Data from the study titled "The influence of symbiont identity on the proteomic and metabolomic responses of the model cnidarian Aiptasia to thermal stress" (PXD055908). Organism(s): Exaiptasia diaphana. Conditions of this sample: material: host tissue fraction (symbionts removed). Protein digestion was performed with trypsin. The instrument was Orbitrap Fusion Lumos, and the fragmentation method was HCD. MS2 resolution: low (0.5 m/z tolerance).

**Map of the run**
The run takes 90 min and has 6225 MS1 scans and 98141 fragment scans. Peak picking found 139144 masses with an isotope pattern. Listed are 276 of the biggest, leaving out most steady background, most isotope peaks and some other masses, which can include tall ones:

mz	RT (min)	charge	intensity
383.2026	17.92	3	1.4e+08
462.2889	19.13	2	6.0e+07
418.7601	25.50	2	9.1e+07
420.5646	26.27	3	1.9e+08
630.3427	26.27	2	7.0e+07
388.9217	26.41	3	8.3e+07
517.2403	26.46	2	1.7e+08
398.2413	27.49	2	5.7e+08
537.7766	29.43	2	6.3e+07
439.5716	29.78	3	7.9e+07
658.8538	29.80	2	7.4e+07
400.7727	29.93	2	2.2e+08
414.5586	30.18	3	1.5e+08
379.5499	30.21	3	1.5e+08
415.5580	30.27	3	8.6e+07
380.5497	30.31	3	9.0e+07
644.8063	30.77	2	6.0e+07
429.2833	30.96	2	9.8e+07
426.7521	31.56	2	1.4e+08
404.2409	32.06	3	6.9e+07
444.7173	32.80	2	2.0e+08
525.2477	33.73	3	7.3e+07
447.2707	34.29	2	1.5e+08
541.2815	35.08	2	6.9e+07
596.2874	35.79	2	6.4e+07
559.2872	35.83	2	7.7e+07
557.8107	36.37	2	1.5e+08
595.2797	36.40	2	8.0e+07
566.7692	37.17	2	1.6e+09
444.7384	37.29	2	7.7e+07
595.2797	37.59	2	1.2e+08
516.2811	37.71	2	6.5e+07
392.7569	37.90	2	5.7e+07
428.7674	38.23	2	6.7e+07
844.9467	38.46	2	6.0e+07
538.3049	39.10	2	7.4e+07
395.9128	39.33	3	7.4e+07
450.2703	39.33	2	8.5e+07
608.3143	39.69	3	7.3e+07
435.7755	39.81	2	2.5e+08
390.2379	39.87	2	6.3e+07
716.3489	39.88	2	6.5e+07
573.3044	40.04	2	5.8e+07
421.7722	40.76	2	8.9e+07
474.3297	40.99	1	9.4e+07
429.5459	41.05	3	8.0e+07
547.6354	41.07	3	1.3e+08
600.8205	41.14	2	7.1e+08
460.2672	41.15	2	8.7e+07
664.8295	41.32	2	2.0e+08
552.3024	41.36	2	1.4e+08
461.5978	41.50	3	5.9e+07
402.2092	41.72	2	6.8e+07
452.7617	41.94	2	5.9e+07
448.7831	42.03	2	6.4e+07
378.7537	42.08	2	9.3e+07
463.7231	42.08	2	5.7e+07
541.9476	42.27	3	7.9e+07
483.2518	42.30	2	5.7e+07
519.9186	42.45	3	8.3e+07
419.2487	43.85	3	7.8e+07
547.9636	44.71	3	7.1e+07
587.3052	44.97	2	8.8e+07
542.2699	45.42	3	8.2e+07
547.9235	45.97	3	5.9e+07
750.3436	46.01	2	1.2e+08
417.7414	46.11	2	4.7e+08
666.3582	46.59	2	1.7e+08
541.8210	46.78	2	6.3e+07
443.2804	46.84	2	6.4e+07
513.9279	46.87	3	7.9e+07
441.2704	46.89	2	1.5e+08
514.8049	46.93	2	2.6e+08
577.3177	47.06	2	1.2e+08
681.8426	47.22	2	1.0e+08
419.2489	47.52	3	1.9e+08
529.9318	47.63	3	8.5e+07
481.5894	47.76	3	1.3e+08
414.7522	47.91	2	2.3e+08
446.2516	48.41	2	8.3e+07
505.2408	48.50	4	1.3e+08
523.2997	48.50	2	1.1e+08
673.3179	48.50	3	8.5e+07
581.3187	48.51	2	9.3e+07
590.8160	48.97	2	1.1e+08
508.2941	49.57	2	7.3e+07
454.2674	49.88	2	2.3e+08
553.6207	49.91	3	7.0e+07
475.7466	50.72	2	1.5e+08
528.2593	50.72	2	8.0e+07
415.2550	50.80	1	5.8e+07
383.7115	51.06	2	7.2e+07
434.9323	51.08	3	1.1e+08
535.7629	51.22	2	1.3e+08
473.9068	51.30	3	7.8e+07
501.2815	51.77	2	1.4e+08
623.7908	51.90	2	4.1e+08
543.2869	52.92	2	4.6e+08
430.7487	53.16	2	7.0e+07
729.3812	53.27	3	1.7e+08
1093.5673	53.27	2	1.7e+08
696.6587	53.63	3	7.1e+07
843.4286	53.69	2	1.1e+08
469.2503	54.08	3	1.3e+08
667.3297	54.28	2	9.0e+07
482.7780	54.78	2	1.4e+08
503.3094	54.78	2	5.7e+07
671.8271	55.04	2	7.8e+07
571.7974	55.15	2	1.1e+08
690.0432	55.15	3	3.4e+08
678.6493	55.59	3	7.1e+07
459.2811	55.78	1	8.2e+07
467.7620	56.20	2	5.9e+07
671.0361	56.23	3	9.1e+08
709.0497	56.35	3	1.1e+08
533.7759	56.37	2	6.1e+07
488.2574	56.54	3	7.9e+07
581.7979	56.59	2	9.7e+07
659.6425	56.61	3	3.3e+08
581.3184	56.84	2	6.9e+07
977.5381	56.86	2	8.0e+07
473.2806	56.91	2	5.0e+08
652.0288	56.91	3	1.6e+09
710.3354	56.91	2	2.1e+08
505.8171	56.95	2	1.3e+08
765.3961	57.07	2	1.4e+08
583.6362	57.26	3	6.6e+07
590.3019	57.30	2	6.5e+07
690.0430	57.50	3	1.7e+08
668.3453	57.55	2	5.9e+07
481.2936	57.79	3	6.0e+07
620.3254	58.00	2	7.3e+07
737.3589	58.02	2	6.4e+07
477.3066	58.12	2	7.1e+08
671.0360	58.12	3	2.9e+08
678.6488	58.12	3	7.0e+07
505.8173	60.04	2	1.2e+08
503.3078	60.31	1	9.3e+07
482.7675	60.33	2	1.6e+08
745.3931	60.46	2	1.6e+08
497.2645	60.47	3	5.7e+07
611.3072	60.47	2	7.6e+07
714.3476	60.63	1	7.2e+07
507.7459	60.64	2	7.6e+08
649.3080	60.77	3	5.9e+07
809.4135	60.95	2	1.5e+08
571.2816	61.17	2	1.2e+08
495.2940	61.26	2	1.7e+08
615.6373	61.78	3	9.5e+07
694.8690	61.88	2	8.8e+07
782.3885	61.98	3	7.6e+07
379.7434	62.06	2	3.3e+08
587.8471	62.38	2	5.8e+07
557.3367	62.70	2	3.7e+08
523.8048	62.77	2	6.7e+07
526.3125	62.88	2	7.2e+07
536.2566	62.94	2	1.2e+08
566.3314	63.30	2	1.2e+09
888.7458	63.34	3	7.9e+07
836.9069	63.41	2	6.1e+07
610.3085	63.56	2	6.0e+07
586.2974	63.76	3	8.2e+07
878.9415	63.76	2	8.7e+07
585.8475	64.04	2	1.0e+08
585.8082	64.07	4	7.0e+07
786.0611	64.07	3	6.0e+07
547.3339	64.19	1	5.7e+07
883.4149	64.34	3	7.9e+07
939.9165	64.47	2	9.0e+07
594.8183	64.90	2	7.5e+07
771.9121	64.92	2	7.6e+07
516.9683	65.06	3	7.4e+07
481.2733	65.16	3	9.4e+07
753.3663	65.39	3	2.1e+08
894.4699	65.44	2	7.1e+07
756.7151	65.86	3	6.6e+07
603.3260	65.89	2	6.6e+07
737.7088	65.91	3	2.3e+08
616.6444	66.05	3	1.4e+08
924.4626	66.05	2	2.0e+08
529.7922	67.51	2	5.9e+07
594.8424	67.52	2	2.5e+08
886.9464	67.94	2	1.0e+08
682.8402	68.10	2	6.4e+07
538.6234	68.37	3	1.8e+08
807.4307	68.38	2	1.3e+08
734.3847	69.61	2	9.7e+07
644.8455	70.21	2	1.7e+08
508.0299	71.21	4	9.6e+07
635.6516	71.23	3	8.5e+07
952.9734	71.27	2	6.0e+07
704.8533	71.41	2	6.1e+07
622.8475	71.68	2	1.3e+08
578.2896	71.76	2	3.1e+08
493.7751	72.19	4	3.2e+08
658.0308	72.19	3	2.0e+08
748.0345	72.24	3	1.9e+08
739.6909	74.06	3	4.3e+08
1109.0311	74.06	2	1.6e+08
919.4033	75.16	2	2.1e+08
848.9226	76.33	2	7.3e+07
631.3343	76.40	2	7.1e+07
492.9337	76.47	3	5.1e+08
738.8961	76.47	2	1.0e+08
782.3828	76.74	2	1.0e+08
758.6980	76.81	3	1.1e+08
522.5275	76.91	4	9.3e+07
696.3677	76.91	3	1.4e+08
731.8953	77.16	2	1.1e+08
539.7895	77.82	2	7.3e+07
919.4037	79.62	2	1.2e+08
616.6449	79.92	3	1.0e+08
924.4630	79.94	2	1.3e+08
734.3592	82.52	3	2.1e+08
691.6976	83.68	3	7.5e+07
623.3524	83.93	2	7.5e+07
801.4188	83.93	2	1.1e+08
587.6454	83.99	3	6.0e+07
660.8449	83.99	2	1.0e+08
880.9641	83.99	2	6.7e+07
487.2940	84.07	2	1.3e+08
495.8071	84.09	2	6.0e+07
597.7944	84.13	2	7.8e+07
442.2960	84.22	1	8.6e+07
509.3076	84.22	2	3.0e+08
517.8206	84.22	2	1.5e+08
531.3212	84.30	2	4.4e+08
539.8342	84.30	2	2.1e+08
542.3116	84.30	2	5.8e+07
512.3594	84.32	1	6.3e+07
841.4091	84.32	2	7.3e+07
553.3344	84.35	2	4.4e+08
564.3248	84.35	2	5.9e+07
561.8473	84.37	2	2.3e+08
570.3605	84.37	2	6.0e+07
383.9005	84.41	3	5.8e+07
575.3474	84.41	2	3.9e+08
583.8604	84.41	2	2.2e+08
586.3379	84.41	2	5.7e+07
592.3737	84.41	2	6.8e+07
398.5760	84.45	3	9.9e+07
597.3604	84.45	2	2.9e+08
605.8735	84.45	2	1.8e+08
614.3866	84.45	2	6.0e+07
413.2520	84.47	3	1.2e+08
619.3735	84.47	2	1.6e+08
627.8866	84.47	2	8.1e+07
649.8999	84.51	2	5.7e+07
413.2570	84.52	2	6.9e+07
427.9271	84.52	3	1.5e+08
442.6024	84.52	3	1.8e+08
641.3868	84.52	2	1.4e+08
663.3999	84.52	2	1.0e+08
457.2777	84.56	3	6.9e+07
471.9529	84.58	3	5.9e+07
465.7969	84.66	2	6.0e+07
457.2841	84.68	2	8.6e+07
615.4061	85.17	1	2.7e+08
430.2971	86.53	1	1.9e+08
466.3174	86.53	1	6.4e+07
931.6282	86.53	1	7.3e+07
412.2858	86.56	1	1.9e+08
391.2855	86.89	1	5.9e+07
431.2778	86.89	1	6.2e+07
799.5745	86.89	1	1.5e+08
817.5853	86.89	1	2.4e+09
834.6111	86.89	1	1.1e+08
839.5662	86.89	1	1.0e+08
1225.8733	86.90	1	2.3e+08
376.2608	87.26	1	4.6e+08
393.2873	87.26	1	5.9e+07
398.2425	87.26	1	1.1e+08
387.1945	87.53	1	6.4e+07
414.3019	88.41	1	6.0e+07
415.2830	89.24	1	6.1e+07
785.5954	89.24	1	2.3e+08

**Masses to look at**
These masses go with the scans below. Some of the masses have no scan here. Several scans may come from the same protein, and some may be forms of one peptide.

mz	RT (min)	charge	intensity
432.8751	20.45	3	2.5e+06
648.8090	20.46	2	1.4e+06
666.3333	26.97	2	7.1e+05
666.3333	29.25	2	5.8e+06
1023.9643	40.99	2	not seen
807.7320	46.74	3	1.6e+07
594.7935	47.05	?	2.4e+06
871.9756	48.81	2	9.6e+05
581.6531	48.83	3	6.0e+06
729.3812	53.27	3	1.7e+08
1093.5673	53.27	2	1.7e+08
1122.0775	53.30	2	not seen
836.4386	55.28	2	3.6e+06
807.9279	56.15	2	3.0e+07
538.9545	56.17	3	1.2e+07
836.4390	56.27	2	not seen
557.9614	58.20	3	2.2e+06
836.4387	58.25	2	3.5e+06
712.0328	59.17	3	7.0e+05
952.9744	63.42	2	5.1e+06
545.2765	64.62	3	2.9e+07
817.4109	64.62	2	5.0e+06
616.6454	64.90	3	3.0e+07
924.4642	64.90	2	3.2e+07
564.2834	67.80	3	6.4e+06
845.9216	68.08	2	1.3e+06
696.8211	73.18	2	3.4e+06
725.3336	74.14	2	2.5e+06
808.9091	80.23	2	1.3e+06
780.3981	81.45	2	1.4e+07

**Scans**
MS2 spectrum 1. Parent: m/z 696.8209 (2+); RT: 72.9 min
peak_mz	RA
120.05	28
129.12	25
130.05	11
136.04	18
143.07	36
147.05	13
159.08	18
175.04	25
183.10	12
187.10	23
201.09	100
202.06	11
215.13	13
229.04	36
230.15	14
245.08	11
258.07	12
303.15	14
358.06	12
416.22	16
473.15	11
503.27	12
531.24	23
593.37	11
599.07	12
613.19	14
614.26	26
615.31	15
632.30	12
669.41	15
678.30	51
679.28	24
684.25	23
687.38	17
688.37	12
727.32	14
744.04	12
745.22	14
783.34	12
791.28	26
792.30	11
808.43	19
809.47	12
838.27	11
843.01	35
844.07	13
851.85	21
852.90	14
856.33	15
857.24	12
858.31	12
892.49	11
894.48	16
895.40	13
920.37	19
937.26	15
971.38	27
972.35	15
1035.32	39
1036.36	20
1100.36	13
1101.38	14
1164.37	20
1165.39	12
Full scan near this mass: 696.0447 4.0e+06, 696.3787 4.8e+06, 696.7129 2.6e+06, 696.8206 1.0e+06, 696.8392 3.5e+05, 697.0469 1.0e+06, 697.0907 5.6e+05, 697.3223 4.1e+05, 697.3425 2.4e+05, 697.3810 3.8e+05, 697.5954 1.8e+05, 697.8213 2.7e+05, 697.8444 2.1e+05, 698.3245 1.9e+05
Fragment annotation:
175.04 y(1)
201.09 a(2)
229.04 b(2)
303.15 y(2)
358.06 b(3)
416.22 y(3)
473.15 b(4)
531.24 y(4)
678.30 y(5)
679.28 y(5) 13C
791.28 y(6)
792.30 y(6) 13C
920.37 y(7)
1035.32 y(8)
1036.36 y(8) 13C
1164.37 y(9)
1165.39 y(9) 13C
ID: DLEDEIM[Oxidation]DLQR
ID confidence: secure
Lower-ranked matches: n/a
Source protein: Uncharacterized protein (A0A913WWE5)

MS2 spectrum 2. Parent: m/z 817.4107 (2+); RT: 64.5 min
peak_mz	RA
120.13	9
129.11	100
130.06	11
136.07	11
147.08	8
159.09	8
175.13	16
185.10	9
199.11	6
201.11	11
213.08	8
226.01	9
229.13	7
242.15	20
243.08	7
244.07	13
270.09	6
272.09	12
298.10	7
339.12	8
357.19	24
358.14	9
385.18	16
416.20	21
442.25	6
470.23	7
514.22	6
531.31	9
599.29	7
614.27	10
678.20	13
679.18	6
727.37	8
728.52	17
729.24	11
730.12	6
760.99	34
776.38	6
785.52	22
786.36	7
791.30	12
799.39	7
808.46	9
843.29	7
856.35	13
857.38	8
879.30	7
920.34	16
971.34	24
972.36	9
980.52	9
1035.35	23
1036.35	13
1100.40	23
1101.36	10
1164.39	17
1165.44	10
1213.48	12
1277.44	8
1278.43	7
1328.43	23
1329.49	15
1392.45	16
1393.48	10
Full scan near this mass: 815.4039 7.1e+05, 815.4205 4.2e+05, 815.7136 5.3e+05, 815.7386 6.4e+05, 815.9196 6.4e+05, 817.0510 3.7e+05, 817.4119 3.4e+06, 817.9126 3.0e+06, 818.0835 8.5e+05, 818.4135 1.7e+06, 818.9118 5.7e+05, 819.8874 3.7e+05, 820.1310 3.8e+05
Relative to scan 1, this peptide measures about 241.18 Da heavier. Recurring here: that scan's y(1), y(3), y(4), y(5), y(6), y(7), y(8) and y(9). Shifted by that mass: scan 1's b(2) to 470.23 (b(4) here), b(3) to 599.29 (b(5) here).
Fragment annotation:
175.13 y(1)
242.15 b(2)
339.12 b(3)-H2O
357.19 b(3)
416.20 y(3)
442.25 a(4)
470.23 b(4)
514.22 y(4)-NH3
531.31 y(4)
599.29 b(5)
678.20 y(5)
679.18 y(5) 13C
760.99 y(12)++
791.30 y(6)
808.46 parent-H2O++
843.29 b(7)
920.34 y(7)
1035.35 y(8)
1036.35 y(8) 13C
1164.39 y(9)
1165.44 y(9) 13C
1277.44 y(10)
1278.43 y(10) 13C
1392.45 y(11)
1393.48 y(11) 13C
ID: IKDLEDEIM[Oxidation]DLQR
ID confidence: secure
Lower-ranked matches: n/a
Source protein: Uncharacterized protein (A0A913WWE5)

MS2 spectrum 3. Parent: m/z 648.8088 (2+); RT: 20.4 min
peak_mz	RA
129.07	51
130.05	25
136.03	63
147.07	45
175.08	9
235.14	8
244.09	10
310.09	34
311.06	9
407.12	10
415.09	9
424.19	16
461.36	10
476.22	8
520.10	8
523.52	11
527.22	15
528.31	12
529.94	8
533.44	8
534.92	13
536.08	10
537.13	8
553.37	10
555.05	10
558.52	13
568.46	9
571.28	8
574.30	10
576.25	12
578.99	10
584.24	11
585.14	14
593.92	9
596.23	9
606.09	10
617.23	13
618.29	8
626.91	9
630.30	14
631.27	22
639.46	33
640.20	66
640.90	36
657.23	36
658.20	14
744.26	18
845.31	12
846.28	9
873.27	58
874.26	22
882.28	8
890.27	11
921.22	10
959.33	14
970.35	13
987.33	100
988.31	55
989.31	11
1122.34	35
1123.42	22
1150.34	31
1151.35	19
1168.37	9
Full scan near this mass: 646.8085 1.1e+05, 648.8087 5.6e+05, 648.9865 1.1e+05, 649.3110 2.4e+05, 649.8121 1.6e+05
Fragment annotation:
129.07 a(1)
136.03 Y immonium
147.07 y(1)
310.09 y(2)
407.12 y(3)-NH3
415.09 b(3)
424.19 y(3)
639.46 parent-H2O++
640.20 y(5)
657.23 b(5)
658.20 b(5) 13C
744.26 b(6)
845.31 a(7)
873.27 b(7)
874.26 b(7) 13C
882.28 y(7)
959.33 a(8)
970.35 b(8)-NH3
987.33 b(8)
988.31 b(8) 13C
1150.34 b(9)
1151.35 b(9) 13C
ID: REELESENYK
ID confidence: secure
Lower-ranked matches: n/a
Source protein: Uncharacterized protein (A0A913WWE5)

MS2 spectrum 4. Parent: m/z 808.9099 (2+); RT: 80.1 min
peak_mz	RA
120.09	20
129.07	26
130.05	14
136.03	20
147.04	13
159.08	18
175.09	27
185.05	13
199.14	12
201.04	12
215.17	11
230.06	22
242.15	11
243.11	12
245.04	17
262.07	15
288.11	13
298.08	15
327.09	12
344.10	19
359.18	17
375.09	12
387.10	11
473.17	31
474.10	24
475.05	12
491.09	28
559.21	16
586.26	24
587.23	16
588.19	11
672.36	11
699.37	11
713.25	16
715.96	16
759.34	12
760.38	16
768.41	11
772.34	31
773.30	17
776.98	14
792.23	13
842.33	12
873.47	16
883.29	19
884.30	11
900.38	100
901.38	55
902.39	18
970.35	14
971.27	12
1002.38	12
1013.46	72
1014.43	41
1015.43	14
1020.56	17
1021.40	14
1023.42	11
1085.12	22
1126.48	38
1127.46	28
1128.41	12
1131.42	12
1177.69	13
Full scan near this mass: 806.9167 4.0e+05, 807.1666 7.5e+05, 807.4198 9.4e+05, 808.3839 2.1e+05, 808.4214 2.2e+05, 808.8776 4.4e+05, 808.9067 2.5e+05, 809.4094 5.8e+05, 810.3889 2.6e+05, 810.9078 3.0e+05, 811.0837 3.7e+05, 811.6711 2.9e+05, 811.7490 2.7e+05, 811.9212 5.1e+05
Fragment annotation:
175.09 y(1)
230.06 b(2)
288.11 y(2)
327.09 b(3)-NH3
344.10 b(3)
359.18 y(3)
473.17 y(4)
491.09 b(4)
586.26 y(5)
772.34 y(6)
773.30 y(6) 13C
900.38 y(7)
901.38 y(7) 13C
1013.46 y(8)
1014.43 y(8) 13C
1126.48 y(9)
ID: DNNM[Oxidation]LIQE[Carbamidomethyl]LNALR
ID confidence: favoured
Lower-ranked matches: n/a
Source protein: Uncharacterized protein (A0A913WWE5), if the peptide is right

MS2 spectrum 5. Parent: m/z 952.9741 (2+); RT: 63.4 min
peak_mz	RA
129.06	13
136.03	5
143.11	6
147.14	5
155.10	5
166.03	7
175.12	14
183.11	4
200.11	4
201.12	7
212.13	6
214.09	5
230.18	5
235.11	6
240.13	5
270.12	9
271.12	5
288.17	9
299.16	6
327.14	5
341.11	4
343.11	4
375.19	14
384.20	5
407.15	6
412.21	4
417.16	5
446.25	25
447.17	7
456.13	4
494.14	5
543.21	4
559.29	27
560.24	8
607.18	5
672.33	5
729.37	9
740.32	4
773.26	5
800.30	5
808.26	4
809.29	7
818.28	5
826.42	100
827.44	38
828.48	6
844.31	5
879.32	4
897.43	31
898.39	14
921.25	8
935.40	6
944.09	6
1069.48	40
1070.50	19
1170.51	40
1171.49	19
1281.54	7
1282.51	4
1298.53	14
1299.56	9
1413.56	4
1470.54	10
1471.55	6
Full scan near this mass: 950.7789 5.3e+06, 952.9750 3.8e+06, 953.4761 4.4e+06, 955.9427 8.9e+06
Fragment annotation:
175.12 y(1)
183.11 b(2)-H2O
201.12 b(2)
270.12 b(3)-H2O or y(2)-H2O
288.17 y(2) or b(3)
375.19 y(3)
407.15 a(4)
417.16 b(4)-H2O
446.25 y(4)
447.17 y(4) 13C
559.29 y(5)
560.24 y(5) 13C
607.18 b(6)
672.33 y(6)
729.37 y(7)
808.26 a(8)
818.28 b(8)-H2O
826.42 y(8)
827.44 y(8) 13C
879.32 y(9)-H2O
897.43 y(9)
898.39 y(9) 13C
944.09 parent-H2O++
1069.48 y(10)
1070.50 y(10) 13C
1170.51 y(11)
1171.49 y(11) 13C
1281.54 y(12)-NH3
1282.51 y(12)-NH3 13C
1298.53 y(12)
1299.56 y(12) 13C
1413.56 y(13)
1470.54 y(14)
1471.55 y(14) 13C
ID: LSSM[Oxidation]GDQTD[Carbamidomethyl]APGIIASLR
ID confidence: probable
Lower-ranked matches: n/a
Source protein: Uncharacterized protein (A0A913WWE5)

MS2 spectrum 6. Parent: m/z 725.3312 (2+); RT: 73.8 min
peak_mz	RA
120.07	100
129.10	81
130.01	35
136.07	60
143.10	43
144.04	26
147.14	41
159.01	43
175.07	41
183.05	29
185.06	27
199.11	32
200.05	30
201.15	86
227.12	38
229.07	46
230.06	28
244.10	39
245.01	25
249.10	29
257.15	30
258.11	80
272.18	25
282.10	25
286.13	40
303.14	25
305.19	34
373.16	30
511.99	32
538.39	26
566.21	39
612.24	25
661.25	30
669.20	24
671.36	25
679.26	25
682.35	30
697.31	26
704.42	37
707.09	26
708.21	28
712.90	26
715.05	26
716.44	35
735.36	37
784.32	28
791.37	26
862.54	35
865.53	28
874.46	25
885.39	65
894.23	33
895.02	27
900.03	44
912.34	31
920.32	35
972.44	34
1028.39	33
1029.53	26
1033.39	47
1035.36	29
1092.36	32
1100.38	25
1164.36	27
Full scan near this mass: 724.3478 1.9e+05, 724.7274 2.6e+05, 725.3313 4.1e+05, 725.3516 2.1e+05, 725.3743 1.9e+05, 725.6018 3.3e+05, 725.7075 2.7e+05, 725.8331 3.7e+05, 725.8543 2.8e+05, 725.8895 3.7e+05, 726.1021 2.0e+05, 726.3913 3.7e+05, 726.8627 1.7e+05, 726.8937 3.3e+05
Fragment annotation:
175.07 y(1)
201.15 a(2)
229.07 b(2)
303.14 y(2)
661.25 y(5)-NH3
716.44 parent-H2O++
791.37 y(6)
920.32 y(7)
1035.36 y(8)
ID: DLE[Carbamidomethyl]DEIM[Oxidation]DLQR
ID confidence: outside chance
Lower-ranked matches: DLED[Carbamidomethyl]EIM[Oxidation]DLQR (outside chance); D[Carbamidomethyl]LEDEIM[Oxidation]DLQR (outside chance)
Source protein: Uncharacterized protein (A0A913WWE5), if the peptide is right

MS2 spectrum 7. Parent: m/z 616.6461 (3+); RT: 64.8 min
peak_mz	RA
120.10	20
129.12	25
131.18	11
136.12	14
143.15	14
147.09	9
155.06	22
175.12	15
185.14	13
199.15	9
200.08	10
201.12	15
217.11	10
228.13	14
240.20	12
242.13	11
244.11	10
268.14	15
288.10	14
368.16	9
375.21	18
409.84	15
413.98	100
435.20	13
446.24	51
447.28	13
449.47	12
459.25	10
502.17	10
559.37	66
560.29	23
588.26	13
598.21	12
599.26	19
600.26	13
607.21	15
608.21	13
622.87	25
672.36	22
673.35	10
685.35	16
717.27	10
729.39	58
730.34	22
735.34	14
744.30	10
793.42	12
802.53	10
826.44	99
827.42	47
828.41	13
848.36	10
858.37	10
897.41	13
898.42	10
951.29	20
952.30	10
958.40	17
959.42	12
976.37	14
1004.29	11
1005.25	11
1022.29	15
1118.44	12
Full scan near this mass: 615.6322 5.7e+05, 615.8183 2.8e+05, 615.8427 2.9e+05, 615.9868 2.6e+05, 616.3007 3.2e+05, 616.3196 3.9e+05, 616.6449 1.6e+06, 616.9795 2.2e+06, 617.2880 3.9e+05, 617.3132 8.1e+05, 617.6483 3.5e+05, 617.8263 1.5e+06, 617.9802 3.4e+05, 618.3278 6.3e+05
Against scan 5, the neutral mass is about 57.02 Da lighter. Recurring here: scan 5's b(6), y(1), y(3), y(4), y(5), y(6), y(7) and y(8).
Fragment annotation:
175.12 y(1)
201.12 b(2)
288.10 b(3) or y(2)
375.21 y(3)
413.98 y(8)++
435.20 b(4)
446.24 y(4)
447.28 y(4) 13C
449.47 y(9)++
559.37 y(5)
607.21 b(6)
672.36 y(6)
673.35 y(6) 13C
717.27 b(7)-H2O
729.39 y(7)
730.34 y(7) 13C
735.34 b(7)
826.44 y(8)
827.42 y(8) 13C
951.29 b(9)
952.30 b(9) 13C
1022.29 b(10)
ID: LSSM[Oxidation]GDQTDAPGIIASLR
ID confidence: secure
Lower-ranked matches: n/a
Source protein: Uncharacterized protein (A0A913WWE5)

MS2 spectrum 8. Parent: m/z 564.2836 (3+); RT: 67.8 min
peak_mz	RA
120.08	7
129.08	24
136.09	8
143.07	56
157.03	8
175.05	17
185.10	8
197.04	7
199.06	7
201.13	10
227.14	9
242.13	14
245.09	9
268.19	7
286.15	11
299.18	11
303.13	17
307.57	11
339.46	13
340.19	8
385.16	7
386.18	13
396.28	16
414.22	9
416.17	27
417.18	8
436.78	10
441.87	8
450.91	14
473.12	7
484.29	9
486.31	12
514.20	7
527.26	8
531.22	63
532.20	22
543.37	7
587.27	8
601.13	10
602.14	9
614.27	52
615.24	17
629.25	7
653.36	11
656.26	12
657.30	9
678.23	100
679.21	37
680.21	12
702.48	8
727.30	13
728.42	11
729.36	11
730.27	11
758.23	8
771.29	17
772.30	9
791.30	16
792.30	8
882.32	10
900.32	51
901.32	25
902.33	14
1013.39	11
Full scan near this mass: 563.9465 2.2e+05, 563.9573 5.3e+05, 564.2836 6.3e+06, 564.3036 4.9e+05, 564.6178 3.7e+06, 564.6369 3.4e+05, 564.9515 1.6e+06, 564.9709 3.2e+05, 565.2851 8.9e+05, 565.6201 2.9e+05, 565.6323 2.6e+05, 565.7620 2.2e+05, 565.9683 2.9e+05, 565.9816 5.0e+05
Fragment annotation:
157.03 y(1)-H2O
175.05 y(1)
242.13 b(2)
303.13 y(2)
386.18 a(3) or b(6)++
396.28 y(6)++
414.22 b(3)
416.17 y(3)
417.18 y(3) 13C
450.91 b(7)++
514.20 y(4)-NH3
527.26 b(4)
531.22 y(4)
532.20 y(4) 13C
629.25 b(10)-H2O++
656.26 b(5)
678.23 y(5)
679.21 y(5) 13C
771.29 b(6)
772.30 b(6) 13C
791.30 y(6)
792.30 y(6) 13C
882.32 b(7)-H2O
900.32 b(7)
901.32 b(7) 13C
1013.39 b(8)
ID: IKD[Carbamidomethyl]LEDEIM[Oxidation]DLQR
ID confidence: uncertain
Lower-ranked matches: [Carbamidomethyl]-IKDLEDEIM[Oxidation]DLQR (outside chance)
Source protein: Uncharacterized protein (A0A913WWE5), if the peptide is right

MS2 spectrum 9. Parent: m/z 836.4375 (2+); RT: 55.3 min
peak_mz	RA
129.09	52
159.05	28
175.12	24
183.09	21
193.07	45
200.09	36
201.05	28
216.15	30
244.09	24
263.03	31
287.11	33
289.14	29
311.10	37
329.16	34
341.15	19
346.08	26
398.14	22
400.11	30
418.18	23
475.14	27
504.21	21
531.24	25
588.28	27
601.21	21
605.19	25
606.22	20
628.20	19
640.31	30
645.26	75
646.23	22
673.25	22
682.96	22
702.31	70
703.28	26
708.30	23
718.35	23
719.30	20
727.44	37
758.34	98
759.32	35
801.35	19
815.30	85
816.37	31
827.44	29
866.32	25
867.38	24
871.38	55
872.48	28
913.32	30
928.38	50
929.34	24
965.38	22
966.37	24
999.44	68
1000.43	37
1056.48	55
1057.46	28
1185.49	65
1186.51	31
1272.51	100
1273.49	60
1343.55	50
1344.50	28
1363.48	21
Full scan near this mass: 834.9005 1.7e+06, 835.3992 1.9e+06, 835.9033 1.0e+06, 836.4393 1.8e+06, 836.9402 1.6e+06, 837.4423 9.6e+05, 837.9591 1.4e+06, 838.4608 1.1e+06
Fragment annotation:
175.12 y(1)
183.09 b(2)-H2O
201.05 b(2)
289.14 y(2)
311.10 b(3)-H2O
329.16 b(3)
400.11 b(4)
418.18 y(3)
531.24 y(4)
628.20 y(5)-NH3
645.26 y(5)
646.23 y(5) 13C
673.25 b(6)
758.34 y(6)
759.32 y(6) 13C
801.35 b(7)
827.44 parent-H2O++
871.38 y(7)
872.48 y(7) 13C
999.44 y(8)
1000.43 y(8) 13C
1185.49 y(9)
1186.51 y(9) 13C
1272.51 y(10)
1273.49 y(10) 13C
1343.55 y(11)
1344.50 y(11) 13C
ID: LSQASE[Carbamidomethyl]QIINLENR
ID confidence: favoured
Lower-ranked matches: LSQASEQIINLE[Carbamidomethyl]NR (outside chance)
Source protein: Uncharacterized protein (A0A913WWE5)

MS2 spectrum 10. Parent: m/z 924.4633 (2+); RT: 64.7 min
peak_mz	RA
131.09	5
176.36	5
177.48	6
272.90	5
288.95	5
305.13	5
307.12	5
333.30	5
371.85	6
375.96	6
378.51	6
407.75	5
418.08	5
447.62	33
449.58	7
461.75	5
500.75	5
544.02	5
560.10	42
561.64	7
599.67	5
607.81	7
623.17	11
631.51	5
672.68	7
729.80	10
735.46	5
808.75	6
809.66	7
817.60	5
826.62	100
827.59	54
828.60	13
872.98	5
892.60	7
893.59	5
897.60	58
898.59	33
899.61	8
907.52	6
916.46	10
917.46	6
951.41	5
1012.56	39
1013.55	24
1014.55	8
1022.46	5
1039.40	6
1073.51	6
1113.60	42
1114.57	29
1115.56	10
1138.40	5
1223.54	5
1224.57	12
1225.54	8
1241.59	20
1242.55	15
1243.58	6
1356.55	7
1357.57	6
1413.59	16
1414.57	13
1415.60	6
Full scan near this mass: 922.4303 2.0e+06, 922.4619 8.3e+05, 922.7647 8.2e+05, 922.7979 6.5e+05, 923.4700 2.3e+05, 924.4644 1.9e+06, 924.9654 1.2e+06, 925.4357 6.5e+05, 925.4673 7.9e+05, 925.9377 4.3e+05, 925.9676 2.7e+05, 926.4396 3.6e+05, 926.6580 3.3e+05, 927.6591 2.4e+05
Same neutral mass as scan 7, at another charge and at about the same time. Recurring here: scan 7's b(7), b(9), b(10), y(7) and y(8).
Fragment annotation:
729.80 y(7)
735.46 b(7)
826.62 y(8)
827.59 y(8) 13C
897.60 y(9)
898.59 y(9) 13C
951.41 b(9)
1012.56 y(10)
1013.55 y(10) 13C
1022.46 b(10)
1113.60 y(11)
1114.57 y(11) 13C
1223.54 y(12)-H2O
1224.57 y(12)-NH3
1225.54 y(12)-NH3 13C
1241.59 y(12)
1242.55 y(12) 13C
1413.59 y(14)
1414.57 y(14) 13C
ID: LSSM[Oxidation]GDQTDAPGIIASLR
ID confidence: secure
Lower-ranked matches: n/a
Source protein: Uncharacterized protein (A0A913WWE5)

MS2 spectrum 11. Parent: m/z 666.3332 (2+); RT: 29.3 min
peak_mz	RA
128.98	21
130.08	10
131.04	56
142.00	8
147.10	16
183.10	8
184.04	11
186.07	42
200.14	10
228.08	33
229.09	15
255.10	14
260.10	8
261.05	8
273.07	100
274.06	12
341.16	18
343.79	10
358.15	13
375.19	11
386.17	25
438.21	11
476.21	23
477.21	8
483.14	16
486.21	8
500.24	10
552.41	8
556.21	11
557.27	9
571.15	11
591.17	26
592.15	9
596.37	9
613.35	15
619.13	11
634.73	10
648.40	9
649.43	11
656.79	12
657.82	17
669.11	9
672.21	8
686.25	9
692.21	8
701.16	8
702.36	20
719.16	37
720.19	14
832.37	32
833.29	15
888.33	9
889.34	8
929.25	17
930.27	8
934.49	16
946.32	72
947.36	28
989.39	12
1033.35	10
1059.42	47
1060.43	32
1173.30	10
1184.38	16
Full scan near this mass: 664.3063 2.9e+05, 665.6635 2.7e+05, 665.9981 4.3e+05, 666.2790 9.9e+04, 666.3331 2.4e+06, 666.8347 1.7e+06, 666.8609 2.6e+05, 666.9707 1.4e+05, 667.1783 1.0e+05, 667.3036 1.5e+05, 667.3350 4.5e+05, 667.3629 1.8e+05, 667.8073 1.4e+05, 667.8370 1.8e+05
Fragment annotation:
128.98 y(1)-H2O
131.04 a(1)
147.10 y(1)
255.10 b(2)-H2O
273.07 b(2)
358.15 a(3) or y(3)-NH3
375.19 y(3)
386.17 b(3)
476.21 y(4)
477.21 y(4) 13C
483.14 b(4)-NH3
500.24 b(4)
591.17 y(5)
592.15 y(5) 13C
613.35 b(5)
701.16 y(6)-H2O
719.16 y(6)
720.19 y(6) 13C
832.37 y(7)
833.29 y(7) 13C
946.32 y(8)
947.36 y(8) 13C
1059.42 y(9)
1060.43 y(9) 13C
ID: [Carbamidomethyl]-TNINLQDTNNK
ID confidence: favoured
Lower-ranked matches: n/a
Source protein: Uncharacterized protein (A0A913WWE5), if the peptide is right

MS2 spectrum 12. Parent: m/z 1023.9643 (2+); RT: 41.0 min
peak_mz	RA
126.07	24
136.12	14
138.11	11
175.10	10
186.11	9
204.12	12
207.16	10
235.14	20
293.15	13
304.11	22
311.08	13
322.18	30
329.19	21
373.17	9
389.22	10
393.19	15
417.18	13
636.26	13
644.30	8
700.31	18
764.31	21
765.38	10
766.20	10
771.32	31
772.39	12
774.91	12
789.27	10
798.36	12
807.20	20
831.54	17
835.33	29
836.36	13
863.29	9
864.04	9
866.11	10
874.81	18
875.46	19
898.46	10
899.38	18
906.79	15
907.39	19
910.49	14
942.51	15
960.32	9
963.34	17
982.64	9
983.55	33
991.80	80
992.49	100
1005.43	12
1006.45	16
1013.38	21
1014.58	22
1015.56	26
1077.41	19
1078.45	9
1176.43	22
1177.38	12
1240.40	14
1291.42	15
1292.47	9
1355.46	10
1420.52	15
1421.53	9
Fragment annotation:
175.10 y(1)
207.16 a(2)
235.14 b(2)
304.11 b(3)-H2O
322.18 b(3)
393.19 y(3)
417.18 b(4)-H2O
636.26 y(5)
764.31 y(6)
765.38 y(6) 13C
789.27 b(7)-H2O
807.20 b(7)
835.33 y(7)
836.36 y(7) 13C
863.29 y(14)++
906.79 y(15)++
963.34 y(8)
1077.41 y(9)
1078.45 y(9) 13C
1240.40 y(10)
1355.46 y(11)
ID: YASLQEDYNKAQQDM[Oxidation]AR
ID confidence: secure
Lower-ranked matches: n/a
Source protein: Uncharacterized protein (A0A913WWE5)

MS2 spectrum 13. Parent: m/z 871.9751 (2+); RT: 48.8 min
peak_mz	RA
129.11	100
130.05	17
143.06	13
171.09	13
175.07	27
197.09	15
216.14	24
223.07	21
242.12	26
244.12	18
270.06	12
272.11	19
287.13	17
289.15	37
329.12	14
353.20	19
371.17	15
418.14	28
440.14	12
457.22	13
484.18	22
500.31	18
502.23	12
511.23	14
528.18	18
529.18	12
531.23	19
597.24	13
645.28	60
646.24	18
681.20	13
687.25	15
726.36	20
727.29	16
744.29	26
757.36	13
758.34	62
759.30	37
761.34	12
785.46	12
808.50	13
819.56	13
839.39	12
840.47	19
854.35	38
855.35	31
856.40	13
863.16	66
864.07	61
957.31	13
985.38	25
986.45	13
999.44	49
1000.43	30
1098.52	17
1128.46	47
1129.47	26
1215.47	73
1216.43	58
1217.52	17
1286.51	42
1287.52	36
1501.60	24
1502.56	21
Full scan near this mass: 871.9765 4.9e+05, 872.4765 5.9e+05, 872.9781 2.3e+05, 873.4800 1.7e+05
Fragment annotation:
175.07 y(1)
242.12 b(2)
272.11 y(2)-NH3
289.15 y(2)
329.12 b(3)
418.14 y(3)
440.14 b(4)-NH3
457.22 b(4)
500.31 y(8)++ or a(5)
511.23 b(5)-NH3
528.18 b(5)
531.23 y(4)
597.24 b(6)-H2O
645.28 y(5)
646.24 y(5) 13C
726.36 b(7)-H2O
744.29 b(7)
758.34 y(6)
759.30 y(6) 13C
854.35 b(8)-H2O or y(7)-NH3
863.16 parent-H2O++
985.38 b(9)
986.45 b(9) 13C
999.44 y(8)
1000.43 y(8) 13C
1098.52 b(10)
1128.46 y(9)
1129.47 y(9) 13C
1215.47 y(10)
1216.43 y(10) 13C
1286.51 y(11)
1287.52 y(11) 13C
1501.60 y(13)
1502.56 y(13) 13C
ID: KLSQASEQIINLENR
ID confidence: secure
Lower-ranked matches: n/a
Source protein: Uncharacterized protein (A0A913WWE5)

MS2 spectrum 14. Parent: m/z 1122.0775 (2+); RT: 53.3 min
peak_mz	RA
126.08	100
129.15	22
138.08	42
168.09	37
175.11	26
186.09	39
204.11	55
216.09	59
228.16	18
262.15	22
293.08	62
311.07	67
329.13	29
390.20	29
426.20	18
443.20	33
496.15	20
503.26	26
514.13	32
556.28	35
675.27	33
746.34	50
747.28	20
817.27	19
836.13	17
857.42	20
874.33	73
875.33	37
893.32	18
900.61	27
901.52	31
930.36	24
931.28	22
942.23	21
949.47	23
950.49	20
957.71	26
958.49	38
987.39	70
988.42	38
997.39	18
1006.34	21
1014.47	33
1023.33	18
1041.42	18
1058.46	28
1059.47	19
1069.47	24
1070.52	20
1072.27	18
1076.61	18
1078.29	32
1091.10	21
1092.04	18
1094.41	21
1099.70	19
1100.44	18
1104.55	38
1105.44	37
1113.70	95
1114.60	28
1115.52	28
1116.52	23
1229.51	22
Fragment annotation:
175.11 y(1)
216.09 b(2)
262.15 y(2)
311.07 b(3)-H2O
329.13 b(3)
390.20 y(3)
426.20 b(4)-NH3
443.20 b(4)
503.26 y(4)
556.28 b(5)
675.27 y(5)
746.34 y(6)
747.28 y(6) 13C
857.42 y(7)-NH3
874.33 y(7)
875.33 y(7) 13C
987.39 y(8)
988.42 y(8) 13C
997.39 b(9)-NH3
1014.47 b(9)
1115.52 y(9)
1116.52 y(9) 13C
1229.51 y(10)
ID: TNINLQDTNNKLQAD[Carbamidomethyl]IQSR
ID confidence: favoured
Lower-ranked matches: n/a
Source protein: Uncharacterized protein (A0A913WWE5), if the peptide is right

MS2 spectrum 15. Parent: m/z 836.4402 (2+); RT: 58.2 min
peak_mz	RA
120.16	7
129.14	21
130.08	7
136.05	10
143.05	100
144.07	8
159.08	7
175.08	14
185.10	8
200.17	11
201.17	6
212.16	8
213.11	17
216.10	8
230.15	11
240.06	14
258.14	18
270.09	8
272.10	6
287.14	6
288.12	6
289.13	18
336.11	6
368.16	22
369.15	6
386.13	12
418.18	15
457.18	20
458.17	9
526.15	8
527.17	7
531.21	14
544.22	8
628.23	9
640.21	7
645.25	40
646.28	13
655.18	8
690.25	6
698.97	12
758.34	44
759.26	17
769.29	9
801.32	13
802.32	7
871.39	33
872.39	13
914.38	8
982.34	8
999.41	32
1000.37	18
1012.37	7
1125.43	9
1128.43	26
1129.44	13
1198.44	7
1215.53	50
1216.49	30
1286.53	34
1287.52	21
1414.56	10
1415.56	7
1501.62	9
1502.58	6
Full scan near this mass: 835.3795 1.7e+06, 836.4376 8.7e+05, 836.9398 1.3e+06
Against scan 13, the neutral mass is about 71.07 Da lighter. The peaks in common include scan 13's y(4), y(5), y(6), y(8), y(9), y(10), y(11) and y(13). Shifted by that mass: that scan's b(3) to 258.14 (b(2) here), b(4) to 386.13 (b(3) here), b(5) to 457.18 (b(4) here), b(9) to 914.38 (b(8) here).
Fragment annotation:
143.05 a(1)
175.08 y(1)
230.15 a(2)
240.06 b(2)-H2O
258.14 b(2)
272.10 y(2)-NH3
289.13 y(2)
368.16 b(3)-H2O
386.13 b(3)
418.18 y(3)
457.18 b(4)
526.15 b(5)-H2O
531.21 y(4)
544.22 b(5)
628.23 y(5)-NH3
645.25 y(5)
646.28 y(5) 13C
655.18 b(6)-H2O
698.97 y(12)-H2O++
758.34 y(6)
759.26 y(6) 13C
801.32 b(7)
802.32 b(7) 13C
871.39 y(7)
872.39 y(7) 13C
914.38 b(8)
982.34 y(8)-NH3
999.41 y(8)
1000.37 y(8) 13C
1128.43 y(9)
1129.44 y(9) 13C
1198.44 y(10)-NH3
1215.53 y(10)
1216.49 y(10) 13C
1286.53 y(11)
1287.52 y(11) 13C
1414.56 y(12)
1415.56 y(12) 13C
1501.62 y(13)
1502.58 y(13) 13C
ID: [Carbamidomethyl]-LSQASEQIINLENR
ID confidence: probable
Lower-ranked matches: n/a
Source protein: Uncharacterized protein (A0A913WWE5)

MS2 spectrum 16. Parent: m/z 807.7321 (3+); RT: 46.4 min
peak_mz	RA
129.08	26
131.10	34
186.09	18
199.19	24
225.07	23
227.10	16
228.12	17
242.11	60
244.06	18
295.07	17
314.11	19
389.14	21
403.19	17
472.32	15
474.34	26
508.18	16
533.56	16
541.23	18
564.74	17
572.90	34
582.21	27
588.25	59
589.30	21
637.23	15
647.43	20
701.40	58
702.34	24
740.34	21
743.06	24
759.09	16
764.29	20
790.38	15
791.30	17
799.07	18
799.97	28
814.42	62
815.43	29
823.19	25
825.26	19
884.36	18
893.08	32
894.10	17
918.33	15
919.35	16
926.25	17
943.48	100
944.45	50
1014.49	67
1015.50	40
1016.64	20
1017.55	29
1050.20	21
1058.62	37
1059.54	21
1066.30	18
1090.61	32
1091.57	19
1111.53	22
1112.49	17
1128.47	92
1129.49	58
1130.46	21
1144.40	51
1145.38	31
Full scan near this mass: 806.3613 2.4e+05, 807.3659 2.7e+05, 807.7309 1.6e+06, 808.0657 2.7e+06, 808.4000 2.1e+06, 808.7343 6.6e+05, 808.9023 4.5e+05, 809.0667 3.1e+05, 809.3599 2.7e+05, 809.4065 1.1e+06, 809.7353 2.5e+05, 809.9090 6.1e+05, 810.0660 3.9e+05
Fragment annotation:
225.07 b(2)-NH3
242.11 b(2)
389.14 b(3)
403.19 y(3)
472.32 y(8)++
474.34 y(4)
508.18 a(4) or y(9)++
564.74 y(10)++
588.25 y(5)
589.30 y(5) 13C
637.23 b(5)
647.43 b(11)++
701.40 y(6)
702.34 y(6) 13C
743.06 y(13)++
799.97 y(14)++
814.42 y(7)
815.43 y(7) 13C
823.19 b(7)
893.08 y(16)++
919.35 b(8)-H2O
943.48 y(8)
944.45 y(8) 13C
1014.49 y(9)
1015.50 y(9) 13C
1066.30 b(9)
1090.61 y(19)++
1111.53 y(10)-NH3
1112.49 y(10)-NH3 13C
1128.47 y(10)
1129.49 y(10) 13C
ID: LQM[Oxidation]M[Oxidation]TGENENLNAELINAQKK
ID confidence: secure
Lower-ranked matches: n/a
Source protein: Uncharacterized protein (A0A913WWE5)

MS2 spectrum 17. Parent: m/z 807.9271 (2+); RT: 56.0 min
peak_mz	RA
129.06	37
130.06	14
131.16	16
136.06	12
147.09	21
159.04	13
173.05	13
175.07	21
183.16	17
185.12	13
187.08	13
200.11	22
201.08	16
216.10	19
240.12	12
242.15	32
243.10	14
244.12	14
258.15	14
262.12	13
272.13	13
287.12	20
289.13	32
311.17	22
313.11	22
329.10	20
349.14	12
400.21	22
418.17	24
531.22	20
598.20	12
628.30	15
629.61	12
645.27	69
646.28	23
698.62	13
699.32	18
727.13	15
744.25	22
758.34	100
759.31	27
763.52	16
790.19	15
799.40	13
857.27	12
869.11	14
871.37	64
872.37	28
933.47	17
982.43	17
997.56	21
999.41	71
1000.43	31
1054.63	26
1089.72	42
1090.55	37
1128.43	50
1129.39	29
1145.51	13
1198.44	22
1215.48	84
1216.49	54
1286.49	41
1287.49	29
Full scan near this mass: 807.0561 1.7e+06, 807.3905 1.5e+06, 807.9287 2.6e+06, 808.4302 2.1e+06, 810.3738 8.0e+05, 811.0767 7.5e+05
Against scan 15, this peptide measures about 57.03 Da lighter. Shared peaks include scan 15's y(4), y(5), y(6), y(7), y(8), y(9), y(10) and y(11). Moved by the same mass: scan 15's b(3) to 329.10, b(4) to 400.21, b(7) to 744.25, b(8) to 857.27.
Fragment annotation:
173.05 a(2)
175.07 y(1)
183.16 b(2)-H2O
272.13 y(2)-NH3
289.13 y(2)
311.17 b(3)-H2O
329.10 b(3)
400.21 b(4)
418.17 y(3)
531.22 y(4)
598.20 b(6)-H2O
628.30 y(5)-NH3
645.27 y(5)
646.28 y(5) 13C
744.25 b(7)
758.34 y(6)
759.31 y(6) 13C
857.27 b(8)
871.37 y(7)
872.37 y(7) 13C
982.43 y(8)-NH3
999.41 y(8)
1000.43 y(8) 13C
1128.43 y(9)
1129.39 y(9) 13C
1198.44 y(10)-NH3
1215.48 y(10)
1216.49 y(10) 13C
1286.49 y(11)
1287.49 y(11) 13C
ID: LSQASEQIINLENR
ID confidence: secure
Lower-ranked matches: n/a
Source protein: Uncharacterized protein (A0A913WWE5)

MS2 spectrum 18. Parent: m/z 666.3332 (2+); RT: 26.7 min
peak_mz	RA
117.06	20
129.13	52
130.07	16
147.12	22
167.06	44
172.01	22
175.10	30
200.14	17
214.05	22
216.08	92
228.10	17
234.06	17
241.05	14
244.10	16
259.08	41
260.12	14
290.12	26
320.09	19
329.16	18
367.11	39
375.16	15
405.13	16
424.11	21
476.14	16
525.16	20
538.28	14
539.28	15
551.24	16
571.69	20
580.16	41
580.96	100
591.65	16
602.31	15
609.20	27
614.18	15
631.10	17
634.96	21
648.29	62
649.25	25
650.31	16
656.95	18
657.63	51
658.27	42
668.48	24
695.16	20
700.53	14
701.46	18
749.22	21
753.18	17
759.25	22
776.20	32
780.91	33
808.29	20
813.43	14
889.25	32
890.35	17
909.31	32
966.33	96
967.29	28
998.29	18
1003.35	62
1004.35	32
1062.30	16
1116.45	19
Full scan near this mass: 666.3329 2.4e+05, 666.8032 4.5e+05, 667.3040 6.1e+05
Fragment annotation:
129.13 y(1)-H2O
147.12 y(1)
216.08 b(2)
244.10 y(2)-NH3
329.16 b(3)
375.16 y(3)
476.14 y(4)
538.28 b(5)-H2O
539.28 b(5)-NH3
648.29 y(5)
649.25 y(5) 13C
657.63 parent-H2O++
658.27 parent-NH3++
759.25 y(6)-NH3
776.20 y(6)
889.25 y(7)
890.35 y(7) 13C
1003.35 y(8)
1004.35 y(8) 13C
1116.45 y(9)
ID: TNINLQD[Carbamidomethyl]TNNK
ID confidence: favoured
Lower-ranked matches: n/a
Source protein: Uncharacterized protein (A0A913WWE5), if the peptide is right

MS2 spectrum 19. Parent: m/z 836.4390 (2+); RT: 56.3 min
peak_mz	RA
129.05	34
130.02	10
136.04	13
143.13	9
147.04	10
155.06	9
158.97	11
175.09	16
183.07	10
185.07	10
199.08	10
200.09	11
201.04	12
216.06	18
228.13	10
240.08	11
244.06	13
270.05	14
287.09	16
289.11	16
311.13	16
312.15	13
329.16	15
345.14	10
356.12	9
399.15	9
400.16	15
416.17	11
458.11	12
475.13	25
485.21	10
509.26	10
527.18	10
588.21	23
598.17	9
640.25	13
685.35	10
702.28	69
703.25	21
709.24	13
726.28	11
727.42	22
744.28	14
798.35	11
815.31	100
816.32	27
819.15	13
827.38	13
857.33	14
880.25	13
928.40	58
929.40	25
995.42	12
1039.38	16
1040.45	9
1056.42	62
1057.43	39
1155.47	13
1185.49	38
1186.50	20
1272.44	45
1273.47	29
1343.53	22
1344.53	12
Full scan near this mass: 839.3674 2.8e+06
Against scan 17, the neutral mass is about 57.02 Da heavier. Shared peaks include scan 17's b(3), b(4), b(7), b(8), y(1) and y(2). Shifted by that mass: that scan's y(3) to 475.13, y(4) to 588.21, y(5) to 702.28, y(6) to 815.31, y(7) to 928.40.
Fragment annotation:
175.09 y(1)
183.07 b(2)-H2O
201.04 b(2)
289.11 y(2)
311.13 b(3)-H2O
329.16 b(3)
400.16 b(4)
458.11 y(3)-NH3
475.13 y(3)
588.21 y(4)
598.17 b(6)-H2O
702.28 y(5)
703.25 y(5) 13C
726.28 b(7)-H2O
744.28 b(7)
798.35 y(6)-NH3
815.31 y(6)
816.32 y(6) 13C
827.38 parent-H2O++
857.33 b(8)
928.40 y(7)
929.40 y(7) 13C
1056.42 y(8)
1057.43 y(8) 13C
1185.49 y(9)
1186.50 y(9) 13C
1272.44 y(10)
1273.47 y(10) 13C
1343.53 y(11)
1344.53 y(11) 13C
ID: LSQASEQIINLE[Carbamidomethyl]NR
ID confidence: probable
Lower-ranked matches: n/a
Source protein: Uncharacterized protein (A0A913WWE5)

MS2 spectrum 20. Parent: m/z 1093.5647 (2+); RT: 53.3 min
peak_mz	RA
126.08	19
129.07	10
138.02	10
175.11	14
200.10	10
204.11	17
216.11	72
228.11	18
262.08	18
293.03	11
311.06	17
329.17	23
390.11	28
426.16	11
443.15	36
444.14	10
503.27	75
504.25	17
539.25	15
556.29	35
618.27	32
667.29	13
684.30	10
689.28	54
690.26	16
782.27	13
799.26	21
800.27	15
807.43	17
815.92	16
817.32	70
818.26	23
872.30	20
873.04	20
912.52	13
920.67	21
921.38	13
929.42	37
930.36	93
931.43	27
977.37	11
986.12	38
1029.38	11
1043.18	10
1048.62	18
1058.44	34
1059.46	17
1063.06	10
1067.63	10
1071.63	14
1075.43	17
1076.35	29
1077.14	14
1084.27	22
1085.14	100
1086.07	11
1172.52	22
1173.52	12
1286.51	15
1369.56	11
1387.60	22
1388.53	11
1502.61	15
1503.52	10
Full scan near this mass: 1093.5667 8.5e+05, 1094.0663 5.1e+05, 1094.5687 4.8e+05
Fragment annotation:
175.11 y(1)
216.11 b(2)
262.08 y(2)
311.06 b(3)-H2O
329.17 b(3)
390.11 y(3)
426.16 b(4)-NH3
443.15 b(4)
444.14 b(4) 13C
503.27 y(4)
504.25 y(4) 13C
539.25 b(5)-NH3
556.29 b(5)
618.27 y(5)
667.29 b(6)-NH3
684.30 b(6)
689.28 y(6)
690.26 y(6) 13C
782.27 b(7)-NH3
799.26 b(7)
815.92 y(14)++
817.32 y(7)
818.26 y(7) 13C
872.30 a(8) or y(15)++
929.42 y(16)++
930.36 y(8)
931.43 y(8) 13C
986.12 y(17)++
1043.18 y(18)++
1058.44 y(9)
1059.46 y(9) 13C
1172.52 y(10)
1173.52 y(10) 13C
1286.51 y(11)
1369.56 b(12)
1387.60 y(12)
1388.53 y(12) 13C
1502.61 y(13)
1503.52 y(13) 13C
ID: TNINLQDTNNKLQADIQSR
ID confidence: secure
Lower-ranked matches: n/a
Source protein: Uncharacterized protein (A0A913WWE5)

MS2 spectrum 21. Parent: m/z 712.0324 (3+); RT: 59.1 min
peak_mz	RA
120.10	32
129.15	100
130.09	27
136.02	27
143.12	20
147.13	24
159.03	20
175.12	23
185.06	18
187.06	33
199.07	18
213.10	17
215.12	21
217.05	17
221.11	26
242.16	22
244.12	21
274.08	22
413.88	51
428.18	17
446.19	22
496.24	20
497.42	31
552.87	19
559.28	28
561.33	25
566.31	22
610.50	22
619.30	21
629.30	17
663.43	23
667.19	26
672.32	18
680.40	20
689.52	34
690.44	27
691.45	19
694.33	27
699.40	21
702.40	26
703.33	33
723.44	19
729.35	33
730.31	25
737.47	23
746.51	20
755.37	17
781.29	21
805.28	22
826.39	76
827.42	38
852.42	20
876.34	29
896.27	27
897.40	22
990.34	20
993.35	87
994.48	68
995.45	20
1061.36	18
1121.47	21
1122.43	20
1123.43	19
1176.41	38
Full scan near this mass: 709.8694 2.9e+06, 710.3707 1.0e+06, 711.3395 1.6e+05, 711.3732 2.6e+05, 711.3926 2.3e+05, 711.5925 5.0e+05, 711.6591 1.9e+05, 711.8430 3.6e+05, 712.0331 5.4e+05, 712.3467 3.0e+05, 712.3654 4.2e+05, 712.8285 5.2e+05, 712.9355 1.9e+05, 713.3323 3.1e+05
Fragment annotation:
159.03 b(1)
175.12 y(1)
244.12 b(4)++
413.88 y(8)++
428.18 y(4)-H2O
446.19 y(4)
552.87 b(10)-H2O++
559.28 y(5)
619.30 b(11)++
672.32 y(6)
694.33 b(13)-H2O++
703.33 b(13)++
729.35 y(7)
781.29 y(15)++
826.39 y(8)
827.42 y(8) 13C
876.34 b(8)-NH3
ID: [Carbamidomethyl]-TKLSSM[Oxidation]GDQTDAPGIIASLR
ID confidence: uncertain
Lower-ranked matches: TKLSSM[Oxidation]GD[Carbamidomethyl]QTDAPGIIASLR (outside chance)
Source protein: Uncharacterized protein (A0A913WWE5), if the peptide is right

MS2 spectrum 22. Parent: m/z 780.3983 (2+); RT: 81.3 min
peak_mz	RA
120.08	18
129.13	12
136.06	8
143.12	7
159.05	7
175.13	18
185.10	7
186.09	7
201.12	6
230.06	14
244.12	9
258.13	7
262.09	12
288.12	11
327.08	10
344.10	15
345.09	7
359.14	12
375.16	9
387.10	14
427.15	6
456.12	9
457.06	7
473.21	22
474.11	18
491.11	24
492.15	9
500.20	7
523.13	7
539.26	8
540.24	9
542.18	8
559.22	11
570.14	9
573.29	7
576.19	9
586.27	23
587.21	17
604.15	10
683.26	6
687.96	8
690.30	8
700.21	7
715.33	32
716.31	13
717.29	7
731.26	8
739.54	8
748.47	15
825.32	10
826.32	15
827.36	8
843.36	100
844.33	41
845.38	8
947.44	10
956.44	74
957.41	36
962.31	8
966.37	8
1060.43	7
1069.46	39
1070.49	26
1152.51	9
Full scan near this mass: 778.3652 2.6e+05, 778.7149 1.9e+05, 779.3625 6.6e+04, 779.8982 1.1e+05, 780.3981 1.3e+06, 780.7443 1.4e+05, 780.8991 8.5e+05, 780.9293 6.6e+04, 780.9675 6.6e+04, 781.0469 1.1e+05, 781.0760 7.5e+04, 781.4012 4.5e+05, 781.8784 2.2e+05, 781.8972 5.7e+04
Fragment annotation:
175.13 y(1)
230.06 b(2)
288.12 y(2)
327.08 b(3)-NH3
344.10 b(3)
359.14 y(3)
456.12 y(4)-NH3
473.21 y(4)
491.11 b(4)
492.15 b(4) 13C
576.19 a(5)
586.27 y(5)
604.15 b(5)
700.21 b(6)-NH3
715.33 y(6)
716.31 y(6) 13C
717.29 b(6)
843.36 y(7)
844.33 y(7) 13C
956.44 y(8)
957.41 y(8) 13C
1069.46 y(9) or b(9)-H2O
ID: DNNM[Oxidation]LIQELNALR
ID confidence: secure
Lower-ranked matches: n/a
Source protein: Uncharacterized protein (A0A913WWE5)

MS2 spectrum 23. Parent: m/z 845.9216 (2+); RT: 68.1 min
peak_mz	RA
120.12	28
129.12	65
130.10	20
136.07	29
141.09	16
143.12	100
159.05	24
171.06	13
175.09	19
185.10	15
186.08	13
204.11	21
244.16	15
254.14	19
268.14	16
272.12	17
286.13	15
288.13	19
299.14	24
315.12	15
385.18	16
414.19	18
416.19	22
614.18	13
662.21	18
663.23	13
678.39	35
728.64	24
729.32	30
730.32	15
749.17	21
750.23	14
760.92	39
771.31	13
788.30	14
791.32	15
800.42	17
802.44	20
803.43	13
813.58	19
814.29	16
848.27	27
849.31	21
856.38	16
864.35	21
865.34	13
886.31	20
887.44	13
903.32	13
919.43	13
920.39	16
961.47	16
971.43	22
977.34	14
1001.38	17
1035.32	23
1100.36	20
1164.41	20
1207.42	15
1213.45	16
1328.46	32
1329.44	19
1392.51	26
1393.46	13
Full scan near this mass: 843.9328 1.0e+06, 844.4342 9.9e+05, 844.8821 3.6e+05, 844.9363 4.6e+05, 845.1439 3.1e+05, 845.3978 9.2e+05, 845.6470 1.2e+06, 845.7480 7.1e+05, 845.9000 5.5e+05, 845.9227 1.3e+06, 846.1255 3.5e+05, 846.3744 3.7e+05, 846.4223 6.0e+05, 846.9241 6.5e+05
Relative to scan 2, this peptide measures about 57.02 Da heavier. Recurring here: that scan's y(3), y(5), y(6), y(7), y(8), y(9), y(11) and y(12)++. Shifted by that mass: that scan's b(2) to 299.14, b(3) to 414.19.
Fragment annotation:
143.12 a(1)
171.06 b(1)
175.09 y(1)
299.14 b(2)
414.19 b(3)
416.19 y(3)
678.39 y(5)
760.92 y(12)++
771.31 b(6)
791.32 y(6)
903.32 y(7)-NH3
920.39 y(7)
1035.32 y(8)
1164.41 y(9)
1392.51 y(11)
1393.46 y(11) 13C
ID: [Carbamidomethyl]-IKDLEDEIM[Oxidation]DLQR
ID confidence: probable
Lower-ranked matches: n/a
Source protein: Uncharacterized protein (A0A913WWE5)

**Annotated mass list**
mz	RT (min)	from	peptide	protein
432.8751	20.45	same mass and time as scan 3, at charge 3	REELESENYK	Uncharacterized protein (A0A913WWE5)
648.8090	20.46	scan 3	REELESENYK	Uncharacterized protein (A0A913WWE5)
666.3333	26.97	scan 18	TNINLQD[Carbamidomethyl]TNNK (uncertain)	Uncharacterized protein (A0A913WWE5), if the peptide is right
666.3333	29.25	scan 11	[Carbamidomethyl]-TNINLQDTNNK (uncertain)	Uncharacterized protein (A0A913WWE5), if the peptide is right
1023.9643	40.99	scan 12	YASLQEDYNKAQQDM[Oxidation]AR	Uncharacterized protein (A0A913WWE5)
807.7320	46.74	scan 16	LQM[Oxidation]M[Oxidation]TGENENLNAELINAQKK	Uncharacterized protein (A0A913WWE5)
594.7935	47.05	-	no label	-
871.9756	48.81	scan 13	KLSQASEQIINLENR	Uncharacterized protein (A0A913WWE5)
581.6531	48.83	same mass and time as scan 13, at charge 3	KLSQASEQIINLENR	Uncharacterized protein (A0A913WWE5)
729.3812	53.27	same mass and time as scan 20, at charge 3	TNINLQDTNNKLQADIQSR	Uncharacterized protein (A0A913WWE5)
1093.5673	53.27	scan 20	TNINLQDTNNKLQADIQSR	Uncharacterized protein (A0A913WWE5)
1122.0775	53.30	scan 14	TNINLQDTNNKLQAD[Carbamidomethyl]IQSR (uncertain)	Uncharacterized protein (A0A913WWE5), if the peptide is right
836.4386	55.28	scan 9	LSQASE[Carbamidomethyl]QIINLENR (site uncertain)	Uncharacterized protein (A0A913WWE5)
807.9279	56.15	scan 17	LSQASEQIINLENR	Uncharacterized protein (A0A913WWE5)
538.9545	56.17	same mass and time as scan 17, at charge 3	LSQASEQIINLENR	Uncharacterized protein (A0A913WWE5)
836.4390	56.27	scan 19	LSQASEQIINLE[Carbamidomethyl]NR	Uncharacterized protein (A0A913WWE5)
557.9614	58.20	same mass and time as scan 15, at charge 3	[Carbamidomethyl]-LSQASEQIINLENR	Uncharacterized protein (A0A913WWE5)
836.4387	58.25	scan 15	[Carbamidomethyl]-LSQASEQIINLENR	Uncharacterized protein (A0A913WWE5)
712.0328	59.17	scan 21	[Carbamidomethyl]-TKLSSM[Oxidation]GDQTDAPGIIASLR (only a guess)	Uncharacterized protein (A0A913WWE5), if the peptide is right
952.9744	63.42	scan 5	LSSM[Oxidation]GDQTD[Carbamidomethyl]APGIIASLR	Uncharacterized protein (A0A913WWE5)
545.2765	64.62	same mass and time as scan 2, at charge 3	IKDLEDEIM[Oxidation]DLQR	Uncharacterized protein (A0A913WWE5)
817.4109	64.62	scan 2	IKDLEDEIM[Oxidation]DLQR	Uncharacterized protein (A0A913WWE5)
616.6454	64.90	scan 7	LSSM[Oxidation]GDQTDAPGIIASLR	Uncharacterized protein (A0A913WWE5)
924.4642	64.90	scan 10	LSSM[Oxidation]GDQTDAPGIIASLR	Uncharacterized protein (A0A913WWE5)
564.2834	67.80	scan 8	IKD[Carbamidomethyl]LEDEIM[Oxidation]DLQR (only a guess)	Uncharacterized protein (A0A913WWE5), if the peptide is right
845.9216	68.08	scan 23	[Carbamidomethyl]-IKDLEDEIM[Oxidation]DLQR	Uncharacterized protein (A0A913WWE5)
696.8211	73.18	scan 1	DLEDEIM[Oxidation]DLQR	Uncharacterized protein (A0A913WWE5)
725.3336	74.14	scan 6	DLE[Carbamidomethyl]DEIM[Oxidation]DLQR (only a guess)	Uncharacterized protein (A0A913WWE5), if the peptide is right
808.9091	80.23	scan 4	DNNM[Oxidation]LIQE[Carbamidomethyl]LNALR (uncertain)	Uncharacterized protein (A0A913WWE5), if the peptide is right
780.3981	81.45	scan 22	DNNM[Oxidation]LIQELNALR	Uncharacterized protein (A0A913WWE5)

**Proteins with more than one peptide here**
- Scans 1, 2, 3, 5, 7, 9, 10, 12, 13, 15, 16, 17, 19, 20, 22 and 23: 10 peptides of Uncharacterized protein (A0A913WWE5). These scans cover residues 1611-1625, 1668-1686, 1690-1702, 1711-1728, 1737-1749, 1759-1768 and 1780-1817 of its 2825 residues. Scans 4, 6, 8, 11, 14, 18 and 21 may belong here too.